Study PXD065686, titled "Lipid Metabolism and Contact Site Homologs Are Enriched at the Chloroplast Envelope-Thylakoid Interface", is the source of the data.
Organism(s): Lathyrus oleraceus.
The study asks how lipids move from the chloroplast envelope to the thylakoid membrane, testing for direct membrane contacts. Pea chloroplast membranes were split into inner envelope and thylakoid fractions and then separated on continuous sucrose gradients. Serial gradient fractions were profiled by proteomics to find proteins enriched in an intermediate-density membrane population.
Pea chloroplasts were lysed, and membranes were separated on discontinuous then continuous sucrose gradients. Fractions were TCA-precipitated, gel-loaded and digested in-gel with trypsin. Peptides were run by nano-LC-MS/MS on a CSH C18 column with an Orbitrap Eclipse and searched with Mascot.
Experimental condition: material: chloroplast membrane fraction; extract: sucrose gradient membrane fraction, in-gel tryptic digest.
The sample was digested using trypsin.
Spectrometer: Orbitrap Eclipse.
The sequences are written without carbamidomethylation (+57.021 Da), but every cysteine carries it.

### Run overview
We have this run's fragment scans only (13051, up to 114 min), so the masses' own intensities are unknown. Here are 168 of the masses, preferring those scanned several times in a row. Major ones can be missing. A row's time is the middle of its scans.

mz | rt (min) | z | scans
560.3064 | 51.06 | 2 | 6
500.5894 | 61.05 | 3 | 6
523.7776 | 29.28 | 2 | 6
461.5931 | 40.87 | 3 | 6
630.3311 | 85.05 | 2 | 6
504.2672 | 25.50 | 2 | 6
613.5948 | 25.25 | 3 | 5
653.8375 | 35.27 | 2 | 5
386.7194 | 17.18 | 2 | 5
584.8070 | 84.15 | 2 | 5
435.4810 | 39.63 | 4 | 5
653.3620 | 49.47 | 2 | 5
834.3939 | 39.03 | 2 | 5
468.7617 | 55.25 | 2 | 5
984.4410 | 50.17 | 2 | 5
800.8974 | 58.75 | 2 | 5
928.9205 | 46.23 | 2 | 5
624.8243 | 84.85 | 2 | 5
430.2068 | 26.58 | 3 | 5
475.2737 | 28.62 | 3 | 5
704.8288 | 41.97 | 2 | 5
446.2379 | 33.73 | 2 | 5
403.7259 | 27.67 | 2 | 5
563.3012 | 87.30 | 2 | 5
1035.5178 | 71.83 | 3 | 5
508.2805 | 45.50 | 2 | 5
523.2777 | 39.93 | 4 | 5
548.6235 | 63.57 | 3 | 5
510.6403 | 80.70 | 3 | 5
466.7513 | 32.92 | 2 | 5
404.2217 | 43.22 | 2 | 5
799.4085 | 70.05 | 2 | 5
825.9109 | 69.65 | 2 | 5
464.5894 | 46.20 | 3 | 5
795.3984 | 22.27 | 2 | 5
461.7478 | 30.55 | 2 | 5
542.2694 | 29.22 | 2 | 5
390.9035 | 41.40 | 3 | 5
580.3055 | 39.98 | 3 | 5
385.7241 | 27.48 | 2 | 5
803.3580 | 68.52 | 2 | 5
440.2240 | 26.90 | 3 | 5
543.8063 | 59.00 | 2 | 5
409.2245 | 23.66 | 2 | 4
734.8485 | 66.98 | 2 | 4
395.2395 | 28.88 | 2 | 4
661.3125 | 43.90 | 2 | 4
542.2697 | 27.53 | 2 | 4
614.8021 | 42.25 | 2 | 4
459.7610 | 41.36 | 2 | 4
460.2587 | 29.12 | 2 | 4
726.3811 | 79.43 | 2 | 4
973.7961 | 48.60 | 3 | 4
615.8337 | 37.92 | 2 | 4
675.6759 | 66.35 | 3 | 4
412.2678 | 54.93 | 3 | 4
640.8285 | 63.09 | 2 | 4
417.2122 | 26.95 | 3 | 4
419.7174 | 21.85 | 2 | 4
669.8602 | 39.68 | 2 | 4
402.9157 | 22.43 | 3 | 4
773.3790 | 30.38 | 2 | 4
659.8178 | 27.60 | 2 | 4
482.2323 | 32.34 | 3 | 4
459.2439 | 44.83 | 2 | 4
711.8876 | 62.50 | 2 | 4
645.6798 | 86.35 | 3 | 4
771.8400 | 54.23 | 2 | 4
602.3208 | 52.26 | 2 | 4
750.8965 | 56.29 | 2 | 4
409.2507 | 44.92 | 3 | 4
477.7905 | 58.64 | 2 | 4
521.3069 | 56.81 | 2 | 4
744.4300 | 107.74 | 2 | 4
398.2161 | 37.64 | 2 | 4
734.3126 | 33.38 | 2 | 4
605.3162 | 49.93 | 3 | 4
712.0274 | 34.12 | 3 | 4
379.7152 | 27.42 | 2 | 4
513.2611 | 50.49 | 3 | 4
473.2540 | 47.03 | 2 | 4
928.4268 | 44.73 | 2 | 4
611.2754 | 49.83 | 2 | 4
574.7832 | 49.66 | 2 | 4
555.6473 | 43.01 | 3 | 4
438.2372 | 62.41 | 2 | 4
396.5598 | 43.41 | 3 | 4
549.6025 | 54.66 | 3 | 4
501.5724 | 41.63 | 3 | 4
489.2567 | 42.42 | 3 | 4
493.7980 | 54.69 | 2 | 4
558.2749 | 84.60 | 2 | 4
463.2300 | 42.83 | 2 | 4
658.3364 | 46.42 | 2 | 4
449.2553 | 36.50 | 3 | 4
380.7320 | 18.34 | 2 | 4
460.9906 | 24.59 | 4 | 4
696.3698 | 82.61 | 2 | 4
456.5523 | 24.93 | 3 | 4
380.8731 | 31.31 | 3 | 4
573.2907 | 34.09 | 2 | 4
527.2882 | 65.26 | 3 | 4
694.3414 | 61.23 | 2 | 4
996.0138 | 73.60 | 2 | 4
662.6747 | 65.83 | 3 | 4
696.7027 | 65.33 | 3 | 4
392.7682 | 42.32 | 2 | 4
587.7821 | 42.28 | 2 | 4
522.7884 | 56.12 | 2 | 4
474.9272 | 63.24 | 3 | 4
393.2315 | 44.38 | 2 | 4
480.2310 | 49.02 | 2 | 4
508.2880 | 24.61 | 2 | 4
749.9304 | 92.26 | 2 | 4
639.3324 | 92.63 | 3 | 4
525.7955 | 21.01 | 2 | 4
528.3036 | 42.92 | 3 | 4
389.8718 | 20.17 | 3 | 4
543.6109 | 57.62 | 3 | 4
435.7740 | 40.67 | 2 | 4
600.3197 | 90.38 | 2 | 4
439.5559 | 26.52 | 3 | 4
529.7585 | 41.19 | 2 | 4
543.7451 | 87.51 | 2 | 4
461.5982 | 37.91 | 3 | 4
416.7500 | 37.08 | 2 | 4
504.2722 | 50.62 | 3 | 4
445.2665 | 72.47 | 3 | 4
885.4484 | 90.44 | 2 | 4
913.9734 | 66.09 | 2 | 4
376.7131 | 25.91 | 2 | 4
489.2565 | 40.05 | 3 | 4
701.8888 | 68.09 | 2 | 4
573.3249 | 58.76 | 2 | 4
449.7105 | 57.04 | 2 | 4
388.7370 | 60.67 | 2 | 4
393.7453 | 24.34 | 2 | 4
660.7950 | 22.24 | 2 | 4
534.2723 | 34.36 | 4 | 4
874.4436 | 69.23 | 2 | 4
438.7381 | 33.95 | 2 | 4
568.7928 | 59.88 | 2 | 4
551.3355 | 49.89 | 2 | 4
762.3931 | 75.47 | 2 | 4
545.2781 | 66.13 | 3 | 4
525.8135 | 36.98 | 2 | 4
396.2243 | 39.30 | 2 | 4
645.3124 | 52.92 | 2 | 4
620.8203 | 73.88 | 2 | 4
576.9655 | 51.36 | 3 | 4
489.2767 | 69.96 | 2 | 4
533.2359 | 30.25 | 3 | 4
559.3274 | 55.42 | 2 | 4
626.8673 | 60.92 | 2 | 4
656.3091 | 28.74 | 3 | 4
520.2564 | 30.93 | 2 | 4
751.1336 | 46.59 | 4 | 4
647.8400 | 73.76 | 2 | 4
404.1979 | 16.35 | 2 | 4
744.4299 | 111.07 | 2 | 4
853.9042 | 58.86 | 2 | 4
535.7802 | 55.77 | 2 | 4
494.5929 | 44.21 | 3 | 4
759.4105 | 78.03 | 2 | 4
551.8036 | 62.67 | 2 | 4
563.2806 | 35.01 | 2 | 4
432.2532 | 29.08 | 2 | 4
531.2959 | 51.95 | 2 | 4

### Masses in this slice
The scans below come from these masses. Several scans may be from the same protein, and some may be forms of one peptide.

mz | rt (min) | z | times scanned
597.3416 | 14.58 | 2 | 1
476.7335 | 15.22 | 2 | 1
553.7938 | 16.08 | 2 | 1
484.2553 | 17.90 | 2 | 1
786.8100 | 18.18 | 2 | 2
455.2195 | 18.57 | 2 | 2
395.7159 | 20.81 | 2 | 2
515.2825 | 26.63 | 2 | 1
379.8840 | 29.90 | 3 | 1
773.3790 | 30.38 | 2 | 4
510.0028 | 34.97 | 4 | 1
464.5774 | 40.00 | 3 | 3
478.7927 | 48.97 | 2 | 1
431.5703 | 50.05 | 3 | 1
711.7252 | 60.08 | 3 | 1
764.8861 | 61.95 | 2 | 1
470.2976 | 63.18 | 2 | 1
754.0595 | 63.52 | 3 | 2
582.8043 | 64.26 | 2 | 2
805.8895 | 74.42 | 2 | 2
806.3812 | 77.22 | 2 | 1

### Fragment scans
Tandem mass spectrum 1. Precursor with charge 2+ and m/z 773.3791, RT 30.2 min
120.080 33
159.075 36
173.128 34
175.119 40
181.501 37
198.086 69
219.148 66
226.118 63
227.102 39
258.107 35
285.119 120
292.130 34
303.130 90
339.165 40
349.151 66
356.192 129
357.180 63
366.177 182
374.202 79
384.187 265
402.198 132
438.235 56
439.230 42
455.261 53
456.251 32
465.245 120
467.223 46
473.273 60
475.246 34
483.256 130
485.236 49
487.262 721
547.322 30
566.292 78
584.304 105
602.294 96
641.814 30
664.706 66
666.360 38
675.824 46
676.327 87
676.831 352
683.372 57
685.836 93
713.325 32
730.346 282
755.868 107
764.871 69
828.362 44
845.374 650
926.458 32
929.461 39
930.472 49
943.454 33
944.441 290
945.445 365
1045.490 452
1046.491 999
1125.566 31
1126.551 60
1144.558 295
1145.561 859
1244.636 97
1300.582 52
Identified fragments: 487.262 = y4+ | 845.374 = y7+ | 1045.490 = y9+ | 1144.558 = y10+ | 944.441 = y8+ | 730.346 = y6+ | 384.187 = b5-H2O+ | 402.198 = b5+ | 483.256 = b6-H2O+ | 285.119 = b4-H2O+ | 584.304 = b7-H2O+ | 602.294 = y5+ | 685.836 = y13-NH3++ | 303.130 = b4+ | 374.202 = a5+ | 198.086 = b3-H2O+ | 764.871 = prec-NH3++ | 1126.551 = y10-H2O+ | 683.372 = b8-H2O+ | 175.119 = y1+ | 159.075 = b2+ | 926.458 = b10-H2O+ | 713.325 = y6-NH3+
Top candidate: GTGSVVTVDQDPNTR
Confidence: very strong, 99%

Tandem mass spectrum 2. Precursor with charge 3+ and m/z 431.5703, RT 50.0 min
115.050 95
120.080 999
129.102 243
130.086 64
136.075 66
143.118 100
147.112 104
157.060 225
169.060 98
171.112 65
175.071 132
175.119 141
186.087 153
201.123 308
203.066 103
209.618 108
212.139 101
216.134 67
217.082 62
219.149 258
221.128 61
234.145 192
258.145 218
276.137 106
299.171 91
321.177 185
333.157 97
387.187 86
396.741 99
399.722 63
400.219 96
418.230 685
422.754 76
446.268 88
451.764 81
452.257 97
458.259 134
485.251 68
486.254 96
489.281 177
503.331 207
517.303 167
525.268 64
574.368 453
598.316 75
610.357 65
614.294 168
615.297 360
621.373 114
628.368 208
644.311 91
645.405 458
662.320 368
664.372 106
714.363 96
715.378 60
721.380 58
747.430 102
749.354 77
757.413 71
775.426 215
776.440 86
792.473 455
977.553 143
Identified fragments: 120.080 = immonium F | 645.405 = y6+ | 792.473 = y7+ | 574.368 = y5+ | 129.102 = y1-H2O+ | 503.331 = y4+ | 489.281 = y9++ | 977.553 = y9+ | 175.071 = a2+ | 147.112 = y1+ | 203.066 = b2+ | 396.741 = y7++ | 333.157 = int GQF | 452.257 = y8-NH3++ | 299.171 = int IGQ | 451.764 = y8-H2O++ | 130.086 = y1-NH3+
Top candidate: SDIGQFAASIRK
Confidence: very strong, 99%

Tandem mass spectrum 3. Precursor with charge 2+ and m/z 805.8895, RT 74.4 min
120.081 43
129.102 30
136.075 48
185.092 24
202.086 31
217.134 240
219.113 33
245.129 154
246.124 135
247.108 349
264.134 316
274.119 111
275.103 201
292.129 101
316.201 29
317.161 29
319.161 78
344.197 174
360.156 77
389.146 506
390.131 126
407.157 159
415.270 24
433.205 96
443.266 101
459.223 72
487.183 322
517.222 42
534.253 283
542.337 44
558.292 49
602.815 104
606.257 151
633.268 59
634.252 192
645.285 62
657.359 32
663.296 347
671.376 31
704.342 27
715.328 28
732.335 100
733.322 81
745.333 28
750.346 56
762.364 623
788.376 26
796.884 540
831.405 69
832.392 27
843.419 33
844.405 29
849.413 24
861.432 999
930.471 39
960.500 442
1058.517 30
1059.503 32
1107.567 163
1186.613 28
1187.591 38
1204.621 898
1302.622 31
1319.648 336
Identified fragments: 861.432 = y8+ | 1204.621 = y11+ | 762.364 = y7+ | 796.884 = prec-H2O++ | 389.146 = b3-H2O+ | 960.500 = y9+ | 663.296 = y6+ | 1319.648 = y12+ | 487.183 = b4-NH3+ | 264.134 = a2+ | 534.253 = y5+ | 217.134 = int PF-CO | 275.103 = b2-NH3+ | 634.252 = b5-NH3+ | 344.197 = int PFV | 1107.567 = y10+ | 407.157 = b3+ | 245.129 = int PF | 390.131 = b3-NH3+ | 274.119 = b2-H2O+ | 602.815 = y11++ | 292.129 = b2+ | 443.266 = int PFVV | 732.335 = b6-H2O+ | 433.205 = y4+ | 733.322 = b6-NH3+ | 319.161 = y3+ | 360.156 = int DPF | 459.223 = int DPFV | 831.405 = b7-H2O+ | 645.285 = y6-H2O+ | 633.268 = b5-H2O+ | 750.346 = b6+ | 136.075 = immonium Y | 542.337 = int PFVVV | 120.081 = immonium F | 517.222 = y5-NH3+ | 930.471 = b8-H2O+ | 1187.591 = y11-NH3+ | 843.419 = y8-H2O+ | 671.376 = int PFVVVE | 1302.622 = y12-NH3+ | 129.102 = y1-H2O+ | 844.405 = y8-NH3+ | 745.333 = y7-NH3+ | 1186.613 = y11-H2O+ | 832.392 = b7-NH3+ | 849.413 = b7+
Top candidate: QYDPFVVVETNGDK
Confidence: very strong, 99%

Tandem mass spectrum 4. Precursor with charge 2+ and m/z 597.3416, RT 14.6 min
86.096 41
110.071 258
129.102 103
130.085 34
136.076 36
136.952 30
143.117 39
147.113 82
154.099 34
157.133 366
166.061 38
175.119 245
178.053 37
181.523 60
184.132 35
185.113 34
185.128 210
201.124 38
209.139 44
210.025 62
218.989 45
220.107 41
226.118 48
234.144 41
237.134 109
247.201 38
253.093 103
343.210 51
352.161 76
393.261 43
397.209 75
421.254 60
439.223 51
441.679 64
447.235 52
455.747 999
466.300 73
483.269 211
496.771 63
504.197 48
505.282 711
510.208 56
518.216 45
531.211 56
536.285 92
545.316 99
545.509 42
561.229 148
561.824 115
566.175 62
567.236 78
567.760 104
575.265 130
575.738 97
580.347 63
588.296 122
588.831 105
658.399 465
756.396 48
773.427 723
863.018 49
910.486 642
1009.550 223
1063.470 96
Identified fragments: 455.747 = y7++ | 773.427 = y6+ | 505.282 = y8++ | 910.486 = y7+ | 658.399 = y5+ | 157.133 = a2+ | 110.071 = immonium H | 175.119 = y1+ | 1009.550 = y8+ | 185.128 = b2+ | 561.824 = y9++ | 237.134 = int VH | 588.831 = prec-NH3++ | 253.093 = int HD | 545.316 = y4+ | 536.285 = b5+ | 352.161 = int VHD | 496.771 = y8-NH3++ | 421.254 = b4+ | 447.235 = y7-NH3++ | 756.396 = y6-NH3+ | 209.139 = int VH-CO | 393.261 = a4+ | 86.096 = immonium L/I
Top candidate: AIVHDLQNKR
Confidence: very strong, 99%

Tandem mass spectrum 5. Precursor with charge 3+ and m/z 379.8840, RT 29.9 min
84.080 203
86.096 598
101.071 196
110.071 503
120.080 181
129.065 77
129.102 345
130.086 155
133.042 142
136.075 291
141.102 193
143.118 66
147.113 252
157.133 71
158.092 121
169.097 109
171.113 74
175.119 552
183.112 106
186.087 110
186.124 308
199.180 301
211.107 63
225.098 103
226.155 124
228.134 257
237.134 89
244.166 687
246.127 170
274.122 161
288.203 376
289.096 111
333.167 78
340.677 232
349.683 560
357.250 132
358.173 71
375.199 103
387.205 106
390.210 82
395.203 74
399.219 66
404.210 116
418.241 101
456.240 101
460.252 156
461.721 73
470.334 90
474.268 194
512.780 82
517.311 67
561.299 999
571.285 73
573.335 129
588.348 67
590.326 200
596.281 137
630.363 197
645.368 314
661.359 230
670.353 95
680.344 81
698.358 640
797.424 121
Identified fragments: 561.299 = y5+ | 698.358 = y6+ | 86.096 = immonium L/I | 349.683 = y6++ | 175.119 = y1+ | 110.071 = immonium H | 199.180 = a2+ | 228.134 = int LN | 340.677 = y6-H2O++ | 474.268 = y4+ | 797.424 = y7+ | 158.092 = y1-NH3+ | 225.098 = int HS | 375.199 = y3+ | 456.240 = y8++ | 237.134 = int VH | 390.210 = y7-H2O++ | 512.780 = y9++ | 680.344 = y6-H2O+ | 171.113 = int VA | 395.203 = int HSVA | 358.173 = y3-NH3+ | 143.118 = int VA-CO | 399.219 = y7++
Top candidate: LLNVHSVAER
Confidence: very strong, 99%

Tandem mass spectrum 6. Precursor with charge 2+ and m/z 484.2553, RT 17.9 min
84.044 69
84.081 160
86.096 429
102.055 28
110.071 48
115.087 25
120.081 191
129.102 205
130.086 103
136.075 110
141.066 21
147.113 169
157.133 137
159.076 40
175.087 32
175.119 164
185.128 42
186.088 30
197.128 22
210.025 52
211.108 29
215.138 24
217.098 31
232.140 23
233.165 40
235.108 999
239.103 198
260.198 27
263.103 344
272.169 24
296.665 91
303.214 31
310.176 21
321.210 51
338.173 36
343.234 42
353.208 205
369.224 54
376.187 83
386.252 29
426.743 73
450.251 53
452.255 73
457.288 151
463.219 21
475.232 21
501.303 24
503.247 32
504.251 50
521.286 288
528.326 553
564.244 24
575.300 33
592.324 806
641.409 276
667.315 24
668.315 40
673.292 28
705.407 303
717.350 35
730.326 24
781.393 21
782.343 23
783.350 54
Identified fragments: 235.108 = a2+ | 592.324 = y5+ | 528.326 = y5-CH4SO+ | 86.096 = immonium L/I | 263.103 = b2+ | 705.407 = y6+ | 521.286 = y4+ | 641.409 = y6-CH4SO+ | 353.208 = y6++ | 120.081 = immonium F | 175.119 = y1+ | 84.081 = immonium K-NH3 | 457.288 = y4-CH4SO+ | 157.133 = int IA-CO | 296.665 = y5++ | 376.187 = b3+ | 426.743 = y7++ | 452.255 = prec-CH4SO++ | 450.251 = y3+ | 321.210 = y6-CH4SO++ | 185.128 = int IA | 575.300 = y5-NH3+ | 303.214 = y2+ | 386.252 = y3-CH4SO+
Top candidate: DFIAAM[Oxidation]KR
Confidence: very strong, 99%

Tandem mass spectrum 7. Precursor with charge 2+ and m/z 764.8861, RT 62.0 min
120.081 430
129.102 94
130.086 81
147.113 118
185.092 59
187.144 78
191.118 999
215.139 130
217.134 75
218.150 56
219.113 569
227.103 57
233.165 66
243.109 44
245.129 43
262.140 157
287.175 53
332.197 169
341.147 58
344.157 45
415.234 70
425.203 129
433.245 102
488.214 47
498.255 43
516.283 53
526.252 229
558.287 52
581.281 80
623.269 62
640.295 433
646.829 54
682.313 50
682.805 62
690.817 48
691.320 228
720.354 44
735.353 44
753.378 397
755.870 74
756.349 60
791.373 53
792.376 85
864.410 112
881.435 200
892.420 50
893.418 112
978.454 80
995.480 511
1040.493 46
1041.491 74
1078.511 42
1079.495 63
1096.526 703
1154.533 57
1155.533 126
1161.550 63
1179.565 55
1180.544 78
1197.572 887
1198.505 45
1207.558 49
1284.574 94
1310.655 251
Identified fragments: 191.118 = a2+ | 1197.572 = y10+ | 1096.526 = y9+ | 219.113 = b2+ | 995.480 = y8+ | 640.295 = y5+ | 120.081 = immonium F | 753.378 = y6+ | 1310.655 = y11+ | 526.252 = y4+ | 881.435 = y7+ | 332.197 = b3+ | 262.140 = y2+ | 215.139 = int LT | 425.203 = y3+ | 147.113 = y1+ | 864.410 = y7-NH3+ | 433.245 = b4+ | 129.102 = y1-H2O+ | 130.086 = y1-NH3+ | 978.454 = y8-NH3+ | 1180.544 = y10-NH3+ | 187.144 = int LT-CO | 415.234 = b4-H2O+ | 1079.495 = y9-NH3+ | 623.269 = y5-NH3+ | 1179.565 = y10-H2O+ | 646.829 = y11-H2O++ | 516.283 = b5-H2O+ | 344.157 = int TNQ | 243.109 = int NQ | 1078.511 = y9-H2O+
Top candidate: AFLTTNQLNTYDK
Confidence: very strong, 99%

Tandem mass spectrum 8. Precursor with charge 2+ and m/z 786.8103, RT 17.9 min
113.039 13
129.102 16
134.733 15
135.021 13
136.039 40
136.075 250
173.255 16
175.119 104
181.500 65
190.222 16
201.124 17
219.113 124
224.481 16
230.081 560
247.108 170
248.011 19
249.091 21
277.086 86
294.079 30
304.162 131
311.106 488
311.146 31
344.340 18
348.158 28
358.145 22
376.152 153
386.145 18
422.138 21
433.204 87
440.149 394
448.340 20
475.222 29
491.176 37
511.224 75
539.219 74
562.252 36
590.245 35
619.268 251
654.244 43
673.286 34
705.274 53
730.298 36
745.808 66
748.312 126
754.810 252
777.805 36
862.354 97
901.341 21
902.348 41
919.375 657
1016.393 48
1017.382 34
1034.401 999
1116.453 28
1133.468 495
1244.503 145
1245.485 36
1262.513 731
Identified fragments: 1034.401 = y9+ | 1262.513 = y11+ | 919.375 = y8+ | 1133.468 = y10+ | 311.106 = b2+ | 440.149 = b3+ | 754.810 = prec-CH4SO++ | 619.268 = y5+ | 136.075 = immonium Y | 247.108 = b2-CH4SO+ | 376.152 = b3-CH4SO+ | 1244.503 = y11-H2O+ | 304.162 = y2+ | 748.312 = y6+ | 175.119 = y1+ | 862.354 = y7+ | 433.204 = y3+ | 277.086 = int M[Oxidation]E | 511.224 = a4+ | 539.219 = b4+ | 705.274 = y12++ | 1016.393 = y9-H2O+ | 654.244 = b5+ | 902.348 = y8-NH3+ | 777.805 = prec-H2O++ | 1245.485 = y11-NH3+ | 562.252 = y4+ | 730.298 = y6-H2O+ | 590.245 = b5-CH4SO+ | 1017.382 = y9-NH3+ | 475.222 = b4-CH4SO+ | 1116.453 = y10-NH3+ | 249.091 = int M[Oxidation]E-CO | 422.138 = b3-H2O+
Top candidate: YM[Oxidation]EVDGNEGEEER
Confidence: very strong, 99%

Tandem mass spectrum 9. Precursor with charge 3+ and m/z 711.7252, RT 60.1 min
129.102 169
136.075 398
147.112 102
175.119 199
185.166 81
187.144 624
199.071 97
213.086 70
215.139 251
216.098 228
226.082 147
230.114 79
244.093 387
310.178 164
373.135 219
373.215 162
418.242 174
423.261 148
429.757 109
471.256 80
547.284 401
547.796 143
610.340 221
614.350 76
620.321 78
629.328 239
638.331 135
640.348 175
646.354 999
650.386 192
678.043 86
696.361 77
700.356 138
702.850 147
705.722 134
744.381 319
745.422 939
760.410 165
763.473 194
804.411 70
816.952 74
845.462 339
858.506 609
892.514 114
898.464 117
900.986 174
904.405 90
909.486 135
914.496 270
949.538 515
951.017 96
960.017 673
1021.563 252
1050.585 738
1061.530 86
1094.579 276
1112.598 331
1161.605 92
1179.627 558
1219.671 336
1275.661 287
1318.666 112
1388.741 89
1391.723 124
Identified fragments: 646.354 = y5+ | 745.422 = y6+ | 960.017 = y17++ | 187.144 = a2+ | 858.506 = y7+ | 547.284 = y4+ | 136.075 = immonium Y | 845.462 = y15++ | 1219.671 = y10+ | 1112.598 = b11+ | 1275.661 = b12+ | 1094.579 = b11-H2O+ | 914.496 = b9+ | 1021.563 = y8+ | 215.139 = b2+ | 629.328 = y5-NH3+ | 610.340 = y10++ | 175.119 = y1+ | 640.348 = y17+++ | 418.242 = y3+ | 900.986 = y16-NH3++ | 760.410 = y13++ | 373.215 = y6++ | 547.796 = b11-H2O++ | 909.486 = y16++ | 638.331 = b12++ | 705.722 = prec-H2O+++ | 1391.723 = y12+ | 429.757 = y7++ | 951.017 = y17-H2O++ | 1388.741 = b13+ | 678.043 = y18+++ | 230.114 = int TQ | 696.361 = y12++ | 614.350 = b6+ | 816.952 = y14++ | 213.086 = int DP
Top candidate: TLTQGLKGDPTYLVVEKDR
Confidence: very strong, 99%
Probable co-eluting peptide: NEETGEINIIYK, 2+, precursor 711.86. Ions: 147.112 = y1+ | 244.093 = b2+ | 310.178 = y2+ | 373.135 = b3+ | 423.261 = y3+ | 650.386 = y5+ | 763.473 = y6+ | 892.514 = y7+ | 949.538 = y8+ | 1050.585 = y9+ | 1179.627 = y10+

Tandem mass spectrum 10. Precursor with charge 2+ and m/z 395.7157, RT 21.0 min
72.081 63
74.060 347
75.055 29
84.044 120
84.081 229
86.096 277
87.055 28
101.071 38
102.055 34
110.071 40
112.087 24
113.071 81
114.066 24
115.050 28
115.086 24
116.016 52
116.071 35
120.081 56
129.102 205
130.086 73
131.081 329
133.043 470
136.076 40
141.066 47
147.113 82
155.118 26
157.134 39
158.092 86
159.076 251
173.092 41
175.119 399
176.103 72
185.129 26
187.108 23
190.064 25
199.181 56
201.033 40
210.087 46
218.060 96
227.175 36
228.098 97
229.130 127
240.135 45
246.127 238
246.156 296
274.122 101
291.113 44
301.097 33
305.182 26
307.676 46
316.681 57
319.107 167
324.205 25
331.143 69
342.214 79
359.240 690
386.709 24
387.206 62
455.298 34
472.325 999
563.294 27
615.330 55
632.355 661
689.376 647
Identified fragments: 472.325 = y4+ | 359.240 = y3+ | 632.355 = y5+ | 689.376 = y6+ | 133.043 = immonium C(cam) | 175.119 = y1+ | 74.060 = a1+ | 131.081 = a2+ | 246.156 = y2+ | 86.096 = immonium L/I | 159.076 = b2+ | 246.127 = int CL-CO | 319.107 = b3+ | 229.130 = y2-NH3+ | 274.122 = int CL | 218.060 = int GC | 158.092 = y1-NH3+ | 342.214 = y3-NH3+ | 331.143 = int GCL | 387.206 = prec-NH3++ | 316.681 = y5++ | 199.181 = int LL-CO | 615.330 = y5-NH3+ | 141.066 = b2-H2O+ | 291.113 = a3+ | 157.134 = int LA-CO | 227.175 = int LL | 455.298 = y4-NH3+ | 301.097 = b3-H2O+ | 185.129 = int LA | 190.064 = int GC-CO | 112.087 = immonium R-NH3 | 386.709 = prec-H2O++
Top candidate: TGCLLAR
Confidence: very strong, 99%

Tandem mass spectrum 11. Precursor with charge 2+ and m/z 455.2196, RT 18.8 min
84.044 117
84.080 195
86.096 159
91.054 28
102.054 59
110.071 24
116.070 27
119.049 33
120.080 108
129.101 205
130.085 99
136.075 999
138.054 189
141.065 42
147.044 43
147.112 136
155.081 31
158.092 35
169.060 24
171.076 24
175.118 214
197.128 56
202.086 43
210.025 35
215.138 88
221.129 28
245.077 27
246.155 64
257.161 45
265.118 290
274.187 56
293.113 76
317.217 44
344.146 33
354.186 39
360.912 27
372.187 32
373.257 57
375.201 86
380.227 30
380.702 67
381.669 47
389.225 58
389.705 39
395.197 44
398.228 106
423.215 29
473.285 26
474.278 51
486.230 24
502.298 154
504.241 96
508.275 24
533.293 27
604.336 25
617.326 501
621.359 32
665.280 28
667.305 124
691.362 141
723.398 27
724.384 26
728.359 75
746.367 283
Identified fragments: 136.075 = immonium Y | 617.326 = y5+ | 265.118 = a2+ | 746.367 = y6+ | 175.118 = y1+ | 502.298 = y4+ | 84.044 = immonium E-H2O | 293.113 = b2+ | 728.359 = y6-H2O+ | 102.054 = immonium E | 373.257 = y3+ | 274.187 = y2+ | 257.161 = y2-NH3+ | 158.092 = y1-NH3+ | 344.146 = int DEV | 245.077 = int ED
Top candidate: YEDEVVR
Confidence: very strong, 99%

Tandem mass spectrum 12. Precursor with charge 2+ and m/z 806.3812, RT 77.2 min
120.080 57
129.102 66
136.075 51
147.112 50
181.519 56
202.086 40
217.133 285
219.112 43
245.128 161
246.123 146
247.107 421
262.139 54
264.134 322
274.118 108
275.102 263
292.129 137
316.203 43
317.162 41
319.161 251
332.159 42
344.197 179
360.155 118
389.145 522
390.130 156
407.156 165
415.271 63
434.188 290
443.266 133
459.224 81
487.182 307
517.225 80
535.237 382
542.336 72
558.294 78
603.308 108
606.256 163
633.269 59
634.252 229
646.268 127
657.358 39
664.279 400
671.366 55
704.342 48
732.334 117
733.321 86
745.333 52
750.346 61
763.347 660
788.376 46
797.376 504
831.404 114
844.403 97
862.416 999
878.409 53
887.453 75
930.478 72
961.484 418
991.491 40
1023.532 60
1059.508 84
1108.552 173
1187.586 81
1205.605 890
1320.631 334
Compared with scan 3, this peptide measures about 0.98 Da heavier. The peaks in common include that scan's b2+, b3+, b6+ and y3+. Moved by the same mass: that scan's y4+ to 434.188, y5+ to 535.237, y6+ to 664.279, y7+ to 763.347, y8+ to 862.416.
Identified fragments: 862.416 = y8+ | 1205.605 = y11+ | 763.347 = y7+ | 389.145 = b3-H2O+ | 797.376 = prec-H2O++ | 961.484 = y9+ | 664.279 = y6+ | 535.237 = y5+ | 1320.631 = y12+ | 264.134 = a2+ | 487.182 = b4-NH3+ | 434.188 = y4+ | 217.133 = int PF-CO | 275.102 = b2-NH3+ | 319.161 = y3+ | 634.252 = b5-NH3+ | 344.197 = int PFV | 1108.552 = y10+ | 407.156 = b3+ | 245.128 = int PF | 390.130 = b3-NH3+ | 292.129 = b2+ | 443.266 = int PFVV | 646.268 = y6-H2O+ | 360.155 = int DPF | 732.334 = b6-H2O+ | 831.404 = b7-H2O+ | 274.118 = b2-H2O+ | 603.308 = y11++ | 844.403 = y8-H2O+ | 733.321 = b6-NH3+ | 1059.508 = b9-H2O+ | 459.224 = int DPFV | 1187.586 = y11-H2O+ | 517.225 = y5-H2O+ | 930.478 = b8-H2O+ | 542.336 = int PFVVV | 129.102 = y1-H2O+ | 750.346 = b6+ | 633.269 = b5-H2O+ | 120.080 = immonium F | 262.139 = y2+ | 745.333 = y7-H2O+ | 136.075 = immonium Y | 147.112 = y1+
Top candidate: QYDPFVVVETN[Deamidated]GDK
Confidence: very strong, 99%

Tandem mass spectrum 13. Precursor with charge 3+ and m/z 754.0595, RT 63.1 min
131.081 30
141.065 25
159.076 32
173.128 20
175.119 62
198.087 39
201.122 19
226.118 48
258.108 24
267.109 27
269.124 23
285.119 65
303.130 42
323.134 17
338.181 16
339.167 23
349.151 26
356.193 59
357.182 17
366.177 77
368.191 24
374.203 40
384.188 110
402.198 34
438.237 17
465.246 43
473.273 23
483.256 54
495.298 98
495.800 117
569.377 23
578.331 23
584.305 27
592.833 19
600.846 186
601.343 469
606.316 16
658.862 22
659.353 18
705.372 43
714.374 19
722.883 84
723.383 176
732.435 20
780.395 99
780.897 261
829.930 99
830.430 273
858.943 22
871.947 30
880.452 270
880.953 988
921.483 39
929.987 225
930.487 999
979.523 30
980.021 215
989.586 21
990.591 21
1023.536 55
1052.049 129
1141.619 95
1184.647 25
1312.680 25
Compared with scan 1, the neutral mass is about 714.41 Da heavier. Shared peaks include that scan's b2+, b4+, b5+ and y1+.
Identified fragments: 601.343 = y10++ | 880.452 = y15++ | 929.987 = y16++ | 495.800 = y8++ M+1 | 384.188 = b5-H2O+ | 780.395 = y13++ | 829.930 = y14++ | 495.298 = y8++ | 722.883 = y12++ | 285.119 = b4-H2O+ | 175.119 = y1+ | 483.256 = b6-H2O+ | 303.130 = b4+ | 374.203 = a5+ | 921.483 = y16-NH3++ | 198.087 = b3-H2O+ | 402.198 = b5+ | 159.076 = b2+ | 131.081 = a2+ | 979.523 = y17++ | 871.947 = y15-NH3++ | 584.305 = b7-H2O+ | 1184.647 = y10-NH3+ | 141.065 = b2-H2O+ | 569.377 = y5+ | 989.586 = y8+ | 990.591 = y8+ M+1 | 732.435 = y6+ | 714.374 = y12-NH3++
Top candidate: GTGSVVTVDQDPN[Deamidated]TRYPVVVR
Confidence: strong, 90%

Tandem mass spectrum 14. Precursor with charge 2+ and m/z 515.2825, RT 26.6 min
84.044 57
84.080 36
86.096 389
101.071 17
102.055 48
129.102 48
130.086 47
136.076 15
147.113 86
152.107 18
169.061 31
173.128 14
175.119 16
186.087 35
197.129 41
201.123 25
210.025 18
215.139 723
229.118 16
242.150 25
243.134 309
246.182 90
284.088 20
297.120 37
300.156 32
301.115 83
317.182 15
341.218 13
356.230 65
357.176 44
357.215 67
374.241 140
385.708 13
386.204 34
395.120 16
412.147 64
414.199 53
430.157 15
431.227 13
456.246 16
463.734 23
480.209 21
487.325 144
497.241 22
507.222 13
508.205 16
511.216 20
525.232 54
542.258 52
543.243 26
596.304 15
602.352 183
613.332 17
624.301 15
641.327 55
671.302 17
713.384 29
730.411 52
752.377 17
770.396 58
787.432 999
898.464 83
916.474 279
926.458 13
Identified fragments: 787.432 = y7+ | 215.139 = a2+ | 86.096 = immonium L/I | 243.134 = b2+ | 916.474 = y8+ | 602.352 = y5+ | 487.325 = y4+ | 374.241 = y3+ | 246.182 = y2+ | 147.113 = y1+ | 301.115 = int GQD | 898.464 = y8-H2O+ | 357.215 = y3-NH3+ | 356.230 = y3-H2O+ | 84.044 = immonium E-H2O | 525.232 = b5-H2O+ | 414.199 = int GQDI | 730.411 = y6+ | 102.055 = immonium E | 129.102 = y1-H2O+ | 130.086 = y1-NH3+ | 357.176 = int QDI | 84.080 = immonium K-NH3 | 186.087 = int GQ | 300.156 = b3+ | 713.384 = y6-NH3+ | 543.243 = b5+ | 201.123 = int DI-CO | 242.150 = int IQ | 101.071 = immonium Q | 229.118 = int DI | 456.246 = int DIQV | 430.157 = int EGQD | 341.218 = int IQV | 385.708 = y7-NH3++
Top candidate: LEGQDIQVK
Confidence: very strong, 99%

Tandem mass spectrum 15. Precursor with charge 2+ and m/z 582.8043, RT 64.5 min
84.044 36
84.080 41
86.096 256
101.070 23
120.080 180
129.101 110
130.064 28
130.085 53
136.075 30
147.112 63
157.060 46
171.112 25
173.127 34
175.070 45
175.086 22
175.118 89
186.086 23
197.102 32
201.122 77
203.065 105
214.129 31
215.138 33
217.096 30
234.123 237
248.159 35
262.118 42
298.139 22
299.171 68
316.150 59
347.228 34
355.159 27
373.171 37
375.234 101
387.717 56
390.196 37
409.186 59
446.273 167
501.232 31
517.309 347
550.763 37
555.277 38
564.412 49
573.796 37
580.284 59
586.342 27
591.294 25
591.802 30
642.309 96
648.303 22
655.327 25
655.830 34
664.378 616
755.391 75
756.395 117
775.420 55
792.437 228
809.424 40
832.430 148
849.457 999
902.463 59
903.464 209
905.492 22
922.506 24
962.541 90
Relative to scan 2, the neutral mass is about 128.10 Da lighter. Shared peaks include scan 2's b2+. Shifted by that mass: that scan's y4+ to 375.234 (y3+ here), y5+ to 446.273 (y4+ here), y6+ to 517.309 (y5+ here), y7+ to 664.378 (y6+ here), y9+ to 849.457 (y8+ here).
Identified fragments: 849.457 = y8+ | 664.378 = y6+ | 517.309 = y5+ | 86.096 = immonium L/I | 792.437 = y7+ | 120.080 = immonium F | 446.273 = y4+ | 832.430 = y8-NH3+ | 203.065 = b2+ | 375.234 = y3+ | 962.541 = y9+ | 175.118 = y1+ | 201.122 = int SI | 299.171 = int IGQ | 316.150 = b3+ | 387.717 = y7-H2O++ | 175.070 = a2+ | 573.796 = prec-H2O++ | 373.171 = b4+ | 84.044 = immonium Q-NH3 | 173.127 = int SI-CO | 501.232 = b5+ | 355.159 = b4-H2O+ | 171.112 = int IG | 186.086 = int GQ | 101.070 = immonium Q | 648.303 = b6+ | 298.139 = b3-H2O+
Top candidate: SDIGQFAASIR
Confidence: very strong, 99%

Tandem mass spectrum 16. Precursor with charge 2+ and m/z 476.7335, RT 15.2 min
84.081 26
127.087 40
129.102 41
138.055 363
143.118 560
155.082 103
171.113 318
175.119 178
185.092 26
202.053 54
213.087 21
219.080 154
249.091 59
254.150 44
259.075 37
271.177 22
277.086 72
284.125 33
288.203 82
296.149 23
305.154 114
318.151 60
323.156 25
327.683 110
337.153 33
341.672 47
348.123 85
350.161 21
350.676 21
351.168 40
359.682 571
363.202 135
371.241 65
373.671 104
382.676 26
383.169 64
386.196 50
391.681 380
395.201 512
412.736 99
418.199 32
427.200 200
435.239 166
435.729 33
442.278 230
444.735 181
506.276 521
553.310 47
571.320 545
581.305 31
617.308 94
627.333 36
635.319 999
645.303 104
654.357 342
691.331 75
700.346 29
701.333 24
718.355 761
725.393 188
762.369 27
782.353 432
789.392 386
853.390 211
Identified fragments: 635.319 = y5+ | 718.355 = y6-CH4SO+ | 359.682 = y6-CH4SO++ | 143.118 = a2+ | 571.320 = y5-CH4SO+ | 506.276 = y4+ | 395.201 = y7-CH4SO++ | 782.353 = y6+ | 789.392 = y7-CH4SO+ | 391.681 = y6++ | 171.113 = b2+ | 442.278 = y4-CH4SO+ | 853.390 = y7+ | 427.200 = y7++ | 444.735 = prec-CH4SO++ | 175.119 = y1+ | 435.239 = y3+ | 219.080 = int AM[Oxidation] | 617.308 = y5-H2O+ | 348.123 = int AM[Oxidation]E | 288.203 = y2+ | 277.086 = int M[Oxidation]E | 371.241 = y3-CH4SO+ | 383.169 = y6-NH3++ | 318.151 = b3+ | 249.091 = int M[Oxidation]E-CO | 254.150 = b3-CH4SO+ | 259.075 = int M[Oxidation]E-H2O | 382.676 = y6-H2O++ | 271.177 = y2-NH3+
Top candidate: VAM[Oxidation]EAM[Oxidation]IR
Confidence: very strong, 99%

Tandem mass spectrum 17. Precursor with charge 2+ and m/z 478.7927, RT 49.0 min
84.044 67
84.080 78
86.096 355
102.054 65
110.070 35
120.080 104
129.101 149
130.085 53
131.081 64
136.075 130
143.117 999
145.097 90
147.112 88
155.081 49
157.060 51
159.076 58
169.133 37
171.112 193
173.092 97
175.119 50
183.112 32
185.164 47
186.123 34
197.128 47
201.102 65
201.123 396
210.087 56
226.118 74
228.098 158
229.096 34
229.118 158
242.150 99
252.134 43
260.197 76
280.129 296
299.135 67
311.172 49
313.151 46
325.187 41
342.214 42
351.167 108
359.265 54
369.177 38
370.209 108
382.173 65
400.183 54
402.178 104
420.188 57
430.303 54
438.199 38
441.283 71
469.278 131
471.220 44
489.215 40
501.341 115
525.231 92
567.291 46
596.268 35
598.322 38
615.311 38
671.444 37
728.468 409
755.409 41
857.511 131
Identified fragments: 728.468 = y8+ | 201.123 = a2+ | 86.096 = immonium L/I | 229.118 = b2+ | 129.101 = y1-H2O+ | 857.511 = y9+ | 501.341 = y5+ | 242.150 = int GIA | 147.112 = y1+ | 84.080 = immonium K-NH3 | 260.197 = y2+ | 84.044 = immonium E-H2O | 102.054 = immonium E | 430.303 = y4+ | 359.265 = y3+ | 130.085 = y1-NH3+ | 598.322 = b7+ | 671.444 = y7+
Top candidate: VEGGIAAVIK
Confidence: very strong, 99%

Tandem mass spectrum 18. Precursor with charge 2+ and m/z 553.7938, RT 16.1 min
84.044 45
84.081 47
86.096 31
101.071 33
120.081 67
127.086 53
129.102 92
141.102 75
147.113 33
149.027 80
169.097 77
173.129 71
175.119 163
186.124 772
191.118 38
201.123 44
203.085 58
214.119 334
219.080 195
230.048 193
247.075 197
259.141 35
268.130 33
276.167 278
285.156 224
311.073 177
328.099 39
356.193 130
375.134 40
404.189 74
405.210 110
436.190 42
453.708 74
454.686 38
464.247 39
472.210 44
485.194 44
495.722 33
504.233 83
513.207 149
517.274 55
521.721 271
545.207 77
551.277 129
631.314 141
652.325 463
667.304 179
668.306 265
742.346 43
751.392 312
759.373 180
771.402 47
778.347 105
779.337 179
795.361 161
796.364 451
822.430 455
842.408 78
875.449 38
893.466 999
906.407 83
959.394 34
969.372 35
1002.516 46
Identified fragments: 893.466 = y9+ | 186.124 = a2+ | 652.325 = y6+ | 822.430 = y8+ | 214.119 = b2+ | 751.392 = y7+ | 276.167 = y2+ | 285.156 = b3+ | 175.119 = y1+ | 356.193 = b4+ | 551.277 = y5+ | 173.129 = int VT-CO | 201.123 = int VT | 464.247 = y4+ | 875.449 = y9-H2O+ | 259.141 = y2-NH3+ | 268.130 = b3-NH3+
Top candidate: NVAAVTSTSTR
Confidence: very strong, 99%

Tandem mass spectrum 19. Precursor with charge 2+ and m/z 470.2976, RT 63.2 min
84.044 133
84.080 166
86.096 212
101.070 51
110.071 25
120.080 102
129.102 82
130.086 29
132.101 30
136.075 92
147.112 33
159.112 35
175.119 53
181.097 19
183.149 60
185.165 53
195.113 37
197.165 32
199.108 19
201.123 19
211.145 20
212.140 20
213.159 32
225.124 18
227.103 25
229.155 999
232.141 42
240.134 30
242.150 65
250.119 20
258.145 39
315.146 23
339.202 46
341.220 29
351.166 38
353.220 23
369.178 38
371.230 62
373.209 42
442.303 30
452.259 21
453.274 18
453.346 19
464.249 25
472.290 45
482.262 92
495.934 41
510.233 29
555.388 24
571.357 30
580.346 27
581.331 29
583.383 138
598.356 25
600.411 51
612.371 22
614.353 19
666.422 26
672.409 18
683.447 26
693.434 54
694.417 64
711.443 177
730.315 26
Identified fragments: 229.155 = y2+ | 86.096 = immonium L/I | 711.443 = b6+ | 84.080 = immonium K-NH3 | 583.383 = b5+ | 84.044 = immonium E-H2O | 242.150 = int LQ | 694.417 = b6-NH3+ | 371.230 = b3+ | 693.434 = b6-H2O+ | 185.165 = int LV-CO | 101.070 = immonium Q | 339.202 = y3-H2O+ | 258.145 = b2+ | 213.159 = int LV | 240.134 = b2-H2O+ | 132.101 = y1+ | 341.220 = int VLQ | 683.447 = a6+ | 555.388 = a5+ | 353.220 = b3-H2O+ | 211.145 = y2-H2O+ | 453.274 = b4-NH3+
Top candidate: KELVLQPL
Confidence: very strong, 99%

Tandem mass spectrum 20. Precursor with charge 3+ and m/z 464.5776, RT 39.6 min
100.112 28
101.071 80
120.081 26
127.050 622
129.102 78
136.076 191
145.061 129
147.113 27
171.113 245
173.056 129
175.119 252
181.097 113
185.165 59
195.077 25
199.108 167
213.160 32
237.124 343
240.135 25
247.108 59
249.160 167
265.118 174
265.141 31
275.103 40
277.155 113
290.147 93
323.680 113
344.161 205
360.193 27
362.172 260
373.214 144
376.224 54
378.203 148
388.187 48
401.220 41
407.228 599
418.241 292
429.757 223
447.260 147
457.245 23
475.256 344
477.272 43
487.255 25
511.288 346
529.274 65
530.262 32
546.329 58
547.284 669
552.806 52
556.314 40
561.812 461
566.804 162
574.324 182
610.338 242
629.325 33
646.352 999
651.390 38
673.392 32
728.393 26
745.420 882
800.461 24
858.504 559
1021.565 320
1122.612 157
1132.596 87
Relative to scan 9, this peptide measures about 741.44 Da lighter. The peaks in common include scan 9's y4+, y5+, y6+, y6++, y7+, y7++, y8+ and y10++. Shifted by that mass: scan 9's b9+ to 173.056 (b2+ here).
Identified fragments: 646.352 = y5+ | 745.420 = y6+ | 547.284 = y4+ | 407.228 = y10+++ | 858.504 = y7+ | 561.812 = y9++ | 511.288 = y8++ | 475.256 = int PTYL | 237.124 = int TY-CO | 1021.565 = y8+ | 418.241 = y3+ | 362.172 = int PTY | 175.119 = y1+ | 171.113 = int PT-CO | 610.338 = y10++ | 429.757 = y7++ | 344.161 = int PTY-H2O | 136.076 = immonium Y | 574.324 = int PTYLV | 265.118 = int TY | 199.108 = int PT | 249.160 = int YL-CO | 1122.612 = y9+ | 378.203 = int TYL | 373.214 = y6++ | 173.056 = b2+ | 145.061 = a2+ | 277.155 = int YL | 181.097 = int PT-H2O | 323.680 = y5++ | 290.147 = y2+ | 529.274 = y4-H2O+ | 185.165 = int LV-CO | 247.108 = int TY-H2O | 376.224 = int YLV | 552.806 = y9-H2O++ | 477.272 = int TYLV | 629.325 = y5-NH3+ | 673.392 = int PTYLVV | 530.262 = y4-NH3+ | 213.160 = int LV | 265.141 = y4-H2O++ | 360.193 = int TYL-H2O | 728.393 = y6-NH3+
Top candidate: GDPTYLVVEKDR
Confidence: very strong, 99%

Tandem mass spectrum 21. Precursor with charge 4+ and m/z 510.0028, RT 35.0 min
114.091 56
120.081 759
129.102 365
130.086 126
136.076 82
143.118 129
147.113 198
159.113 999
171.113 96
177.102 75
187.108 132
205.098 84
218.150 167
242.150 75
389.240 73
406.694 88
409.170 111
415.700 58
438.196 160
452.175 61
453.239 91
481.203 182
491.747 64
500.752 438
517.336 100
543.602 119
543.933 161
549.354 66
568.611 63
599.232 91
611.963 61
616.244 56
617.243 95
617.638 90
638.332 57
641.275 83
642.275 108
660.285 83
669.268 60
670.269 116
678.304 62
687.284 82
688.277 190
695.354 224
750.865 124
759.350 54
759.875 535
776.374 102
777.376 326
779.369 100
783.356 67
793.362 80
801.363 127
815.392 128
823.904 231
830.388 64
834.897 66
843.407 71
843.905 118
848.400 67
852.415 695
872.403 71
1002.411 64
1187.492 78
Identified fragments: 159.113 = a2+ | 120.081 = immonium F | 852.415 = y15++ | 759.875 = y13++ | 500.752 = y9-H2O++ | 129.102 = y1-H2O+ | 823.904 = y14++ | 695.354 = y12++ | 147.113 = y1+ | 187.108 = b2+ | 815.392 = y14-NH3++ | 130.086 = y1-NH3+ | 750.865 = y13-H2O++ | 843.905 = y15-NH3++ | 517.336 = y4+ | 617.638 = y16+++ | 205.098 = int FG | 177.102 = int FG-CO | 389.240 = y3+ | 843.407 = y15-H2O++ | 568.611 = y15+++ | 638.332 = y11++
Top candidate: SVFGQENTREDAADKLEK
Confidence: very strong, 99%

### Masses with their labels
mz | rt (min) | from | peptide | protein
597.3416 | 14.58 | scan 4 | AIVHDLQNKR | Large ribosomal subunit protein uL4c (A0A9D4XMU7)
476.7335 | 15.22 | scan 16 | VAM[Oxidation]EAM[Oxidation]IR | Beta-glucosidase-like sfr2 (A0A9D4X830)
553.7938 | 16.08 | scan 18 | NVAAVTSTSTR | Protein root UVB sensitive 6 (A0A9D4X413)
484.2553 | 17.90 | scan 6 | DFIAAM[Oxidation]KR | Large ribosomal subunit protein uL4c (A0A9D4XMU7)
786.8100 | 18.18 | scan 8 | YM[Oxidation]EVDGNEGEEER | Beta-glucosidase-like sfr2 (A0A9D4X830)
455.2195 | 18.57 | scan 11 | YEDEVVR | Large ribosomal subunit protein uL6c (A0A9D5GXB0)
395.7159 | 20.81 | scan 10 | TGCLLAR | SOUL heme-binding family protein (A0A9D5BA31)
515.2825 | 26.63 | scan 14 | LEGQDIQVK | Large ribosomal subunit protein uL6c (A0A9D5GXB0)
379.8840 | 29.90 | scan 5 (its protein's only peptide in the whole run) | LLNVHSVAER | Ferritin-1, chloroplastic (P19975) (rests on one peptide)
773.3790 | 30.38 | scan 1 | GTGSVVTVDQDPNTR | Uncharacterized protein (A0A9D4W584)
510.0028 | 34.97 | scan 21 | SVFGQENTREDAADKLEK | ArsA/GET3 Anion-transporting ATPase-like domain-containing protein (A0A9D4WDL9)
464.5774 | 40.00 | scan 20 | GDPTYLVVEKDR | petC
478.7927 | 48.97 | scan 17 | VEGGIAAVIK | SOUL heme-binding family protein (A0A9D5BA31)
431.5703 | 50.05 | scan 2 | SDIGQFAASIRK | Large ribosomal subunit protein uL6c (A0A9D5GXB0)
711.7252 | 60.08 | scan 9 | TLTQGLKGDPTYLVVEKDR | petC
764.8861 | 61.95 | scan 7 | AFLTTNQLNTYDK | Zeta-carotene desaturase (A0A9D5A5I4)
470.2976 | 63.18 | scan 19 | KELVLQPL | Beta-glucosidase-like sfr2 (A0A9D4X830)
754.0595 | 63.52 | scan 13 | GTGSVVTVDQDPN[Deamidated]TRYPVVVR | Uncharacterized protein (A0A9D4W584)
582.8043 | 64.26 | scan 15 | SDIGQFAASIR | Large ribosomal subunit protein uL6c (A0A9D5GXB0)
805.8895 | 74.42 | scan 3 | QYDPFVVVETNGDK | SOUL heme-binding family protein (A0A9D5BA31)
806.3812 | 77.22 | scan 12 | QYDPFVVVETN[Deamidated]GDK | SOUL heme-binding family protein (A0A9D5BA31)

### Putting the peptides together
- Scans 1 and 13: 2 peptides of Uncharacterized protein (KIW84_061780, A0A9D4W584). These scans cover residues 101-121 of its 144 residues.
- Scans 2, 11, 14 and 15: 4 peptides of Large ribosomal subunit protein uL6c (KIW84_012907, A0A9D5GXB0). These scans cover residues 85-93, 206-217 and 231-237 of its 247 residues.
- Scans 3, 10, 12 and 17: 3 peptides of SOUL heme-binding family protein (KIW84_010657, A0A9D5BA31). These scans cover residues 236-249, 319-328 and 358-364 of its 390 residues.
- Scans 4 and 6: 2 peptides of Large ribosomal subunit protein uL4c (KIW84_046333, A0A9D4XMU7). These scans cover residues 89-98 and 192-199 of its 313 residues.
- Scans 8, 16 and 19: 3 peptides of Beta-glucosidase-like sfr2 (KIW84_040807, A0A9D4X830). These scans cover residues 131-138, 143-155 and 623-630 of its 630 residues.
- Scans 9 and 20: 2 peptides of Cytochrome b6-f complex iron-sulfur subunit, chloroplastic (petC, P26291). These scans cover residues 128-146 of its 230 residues.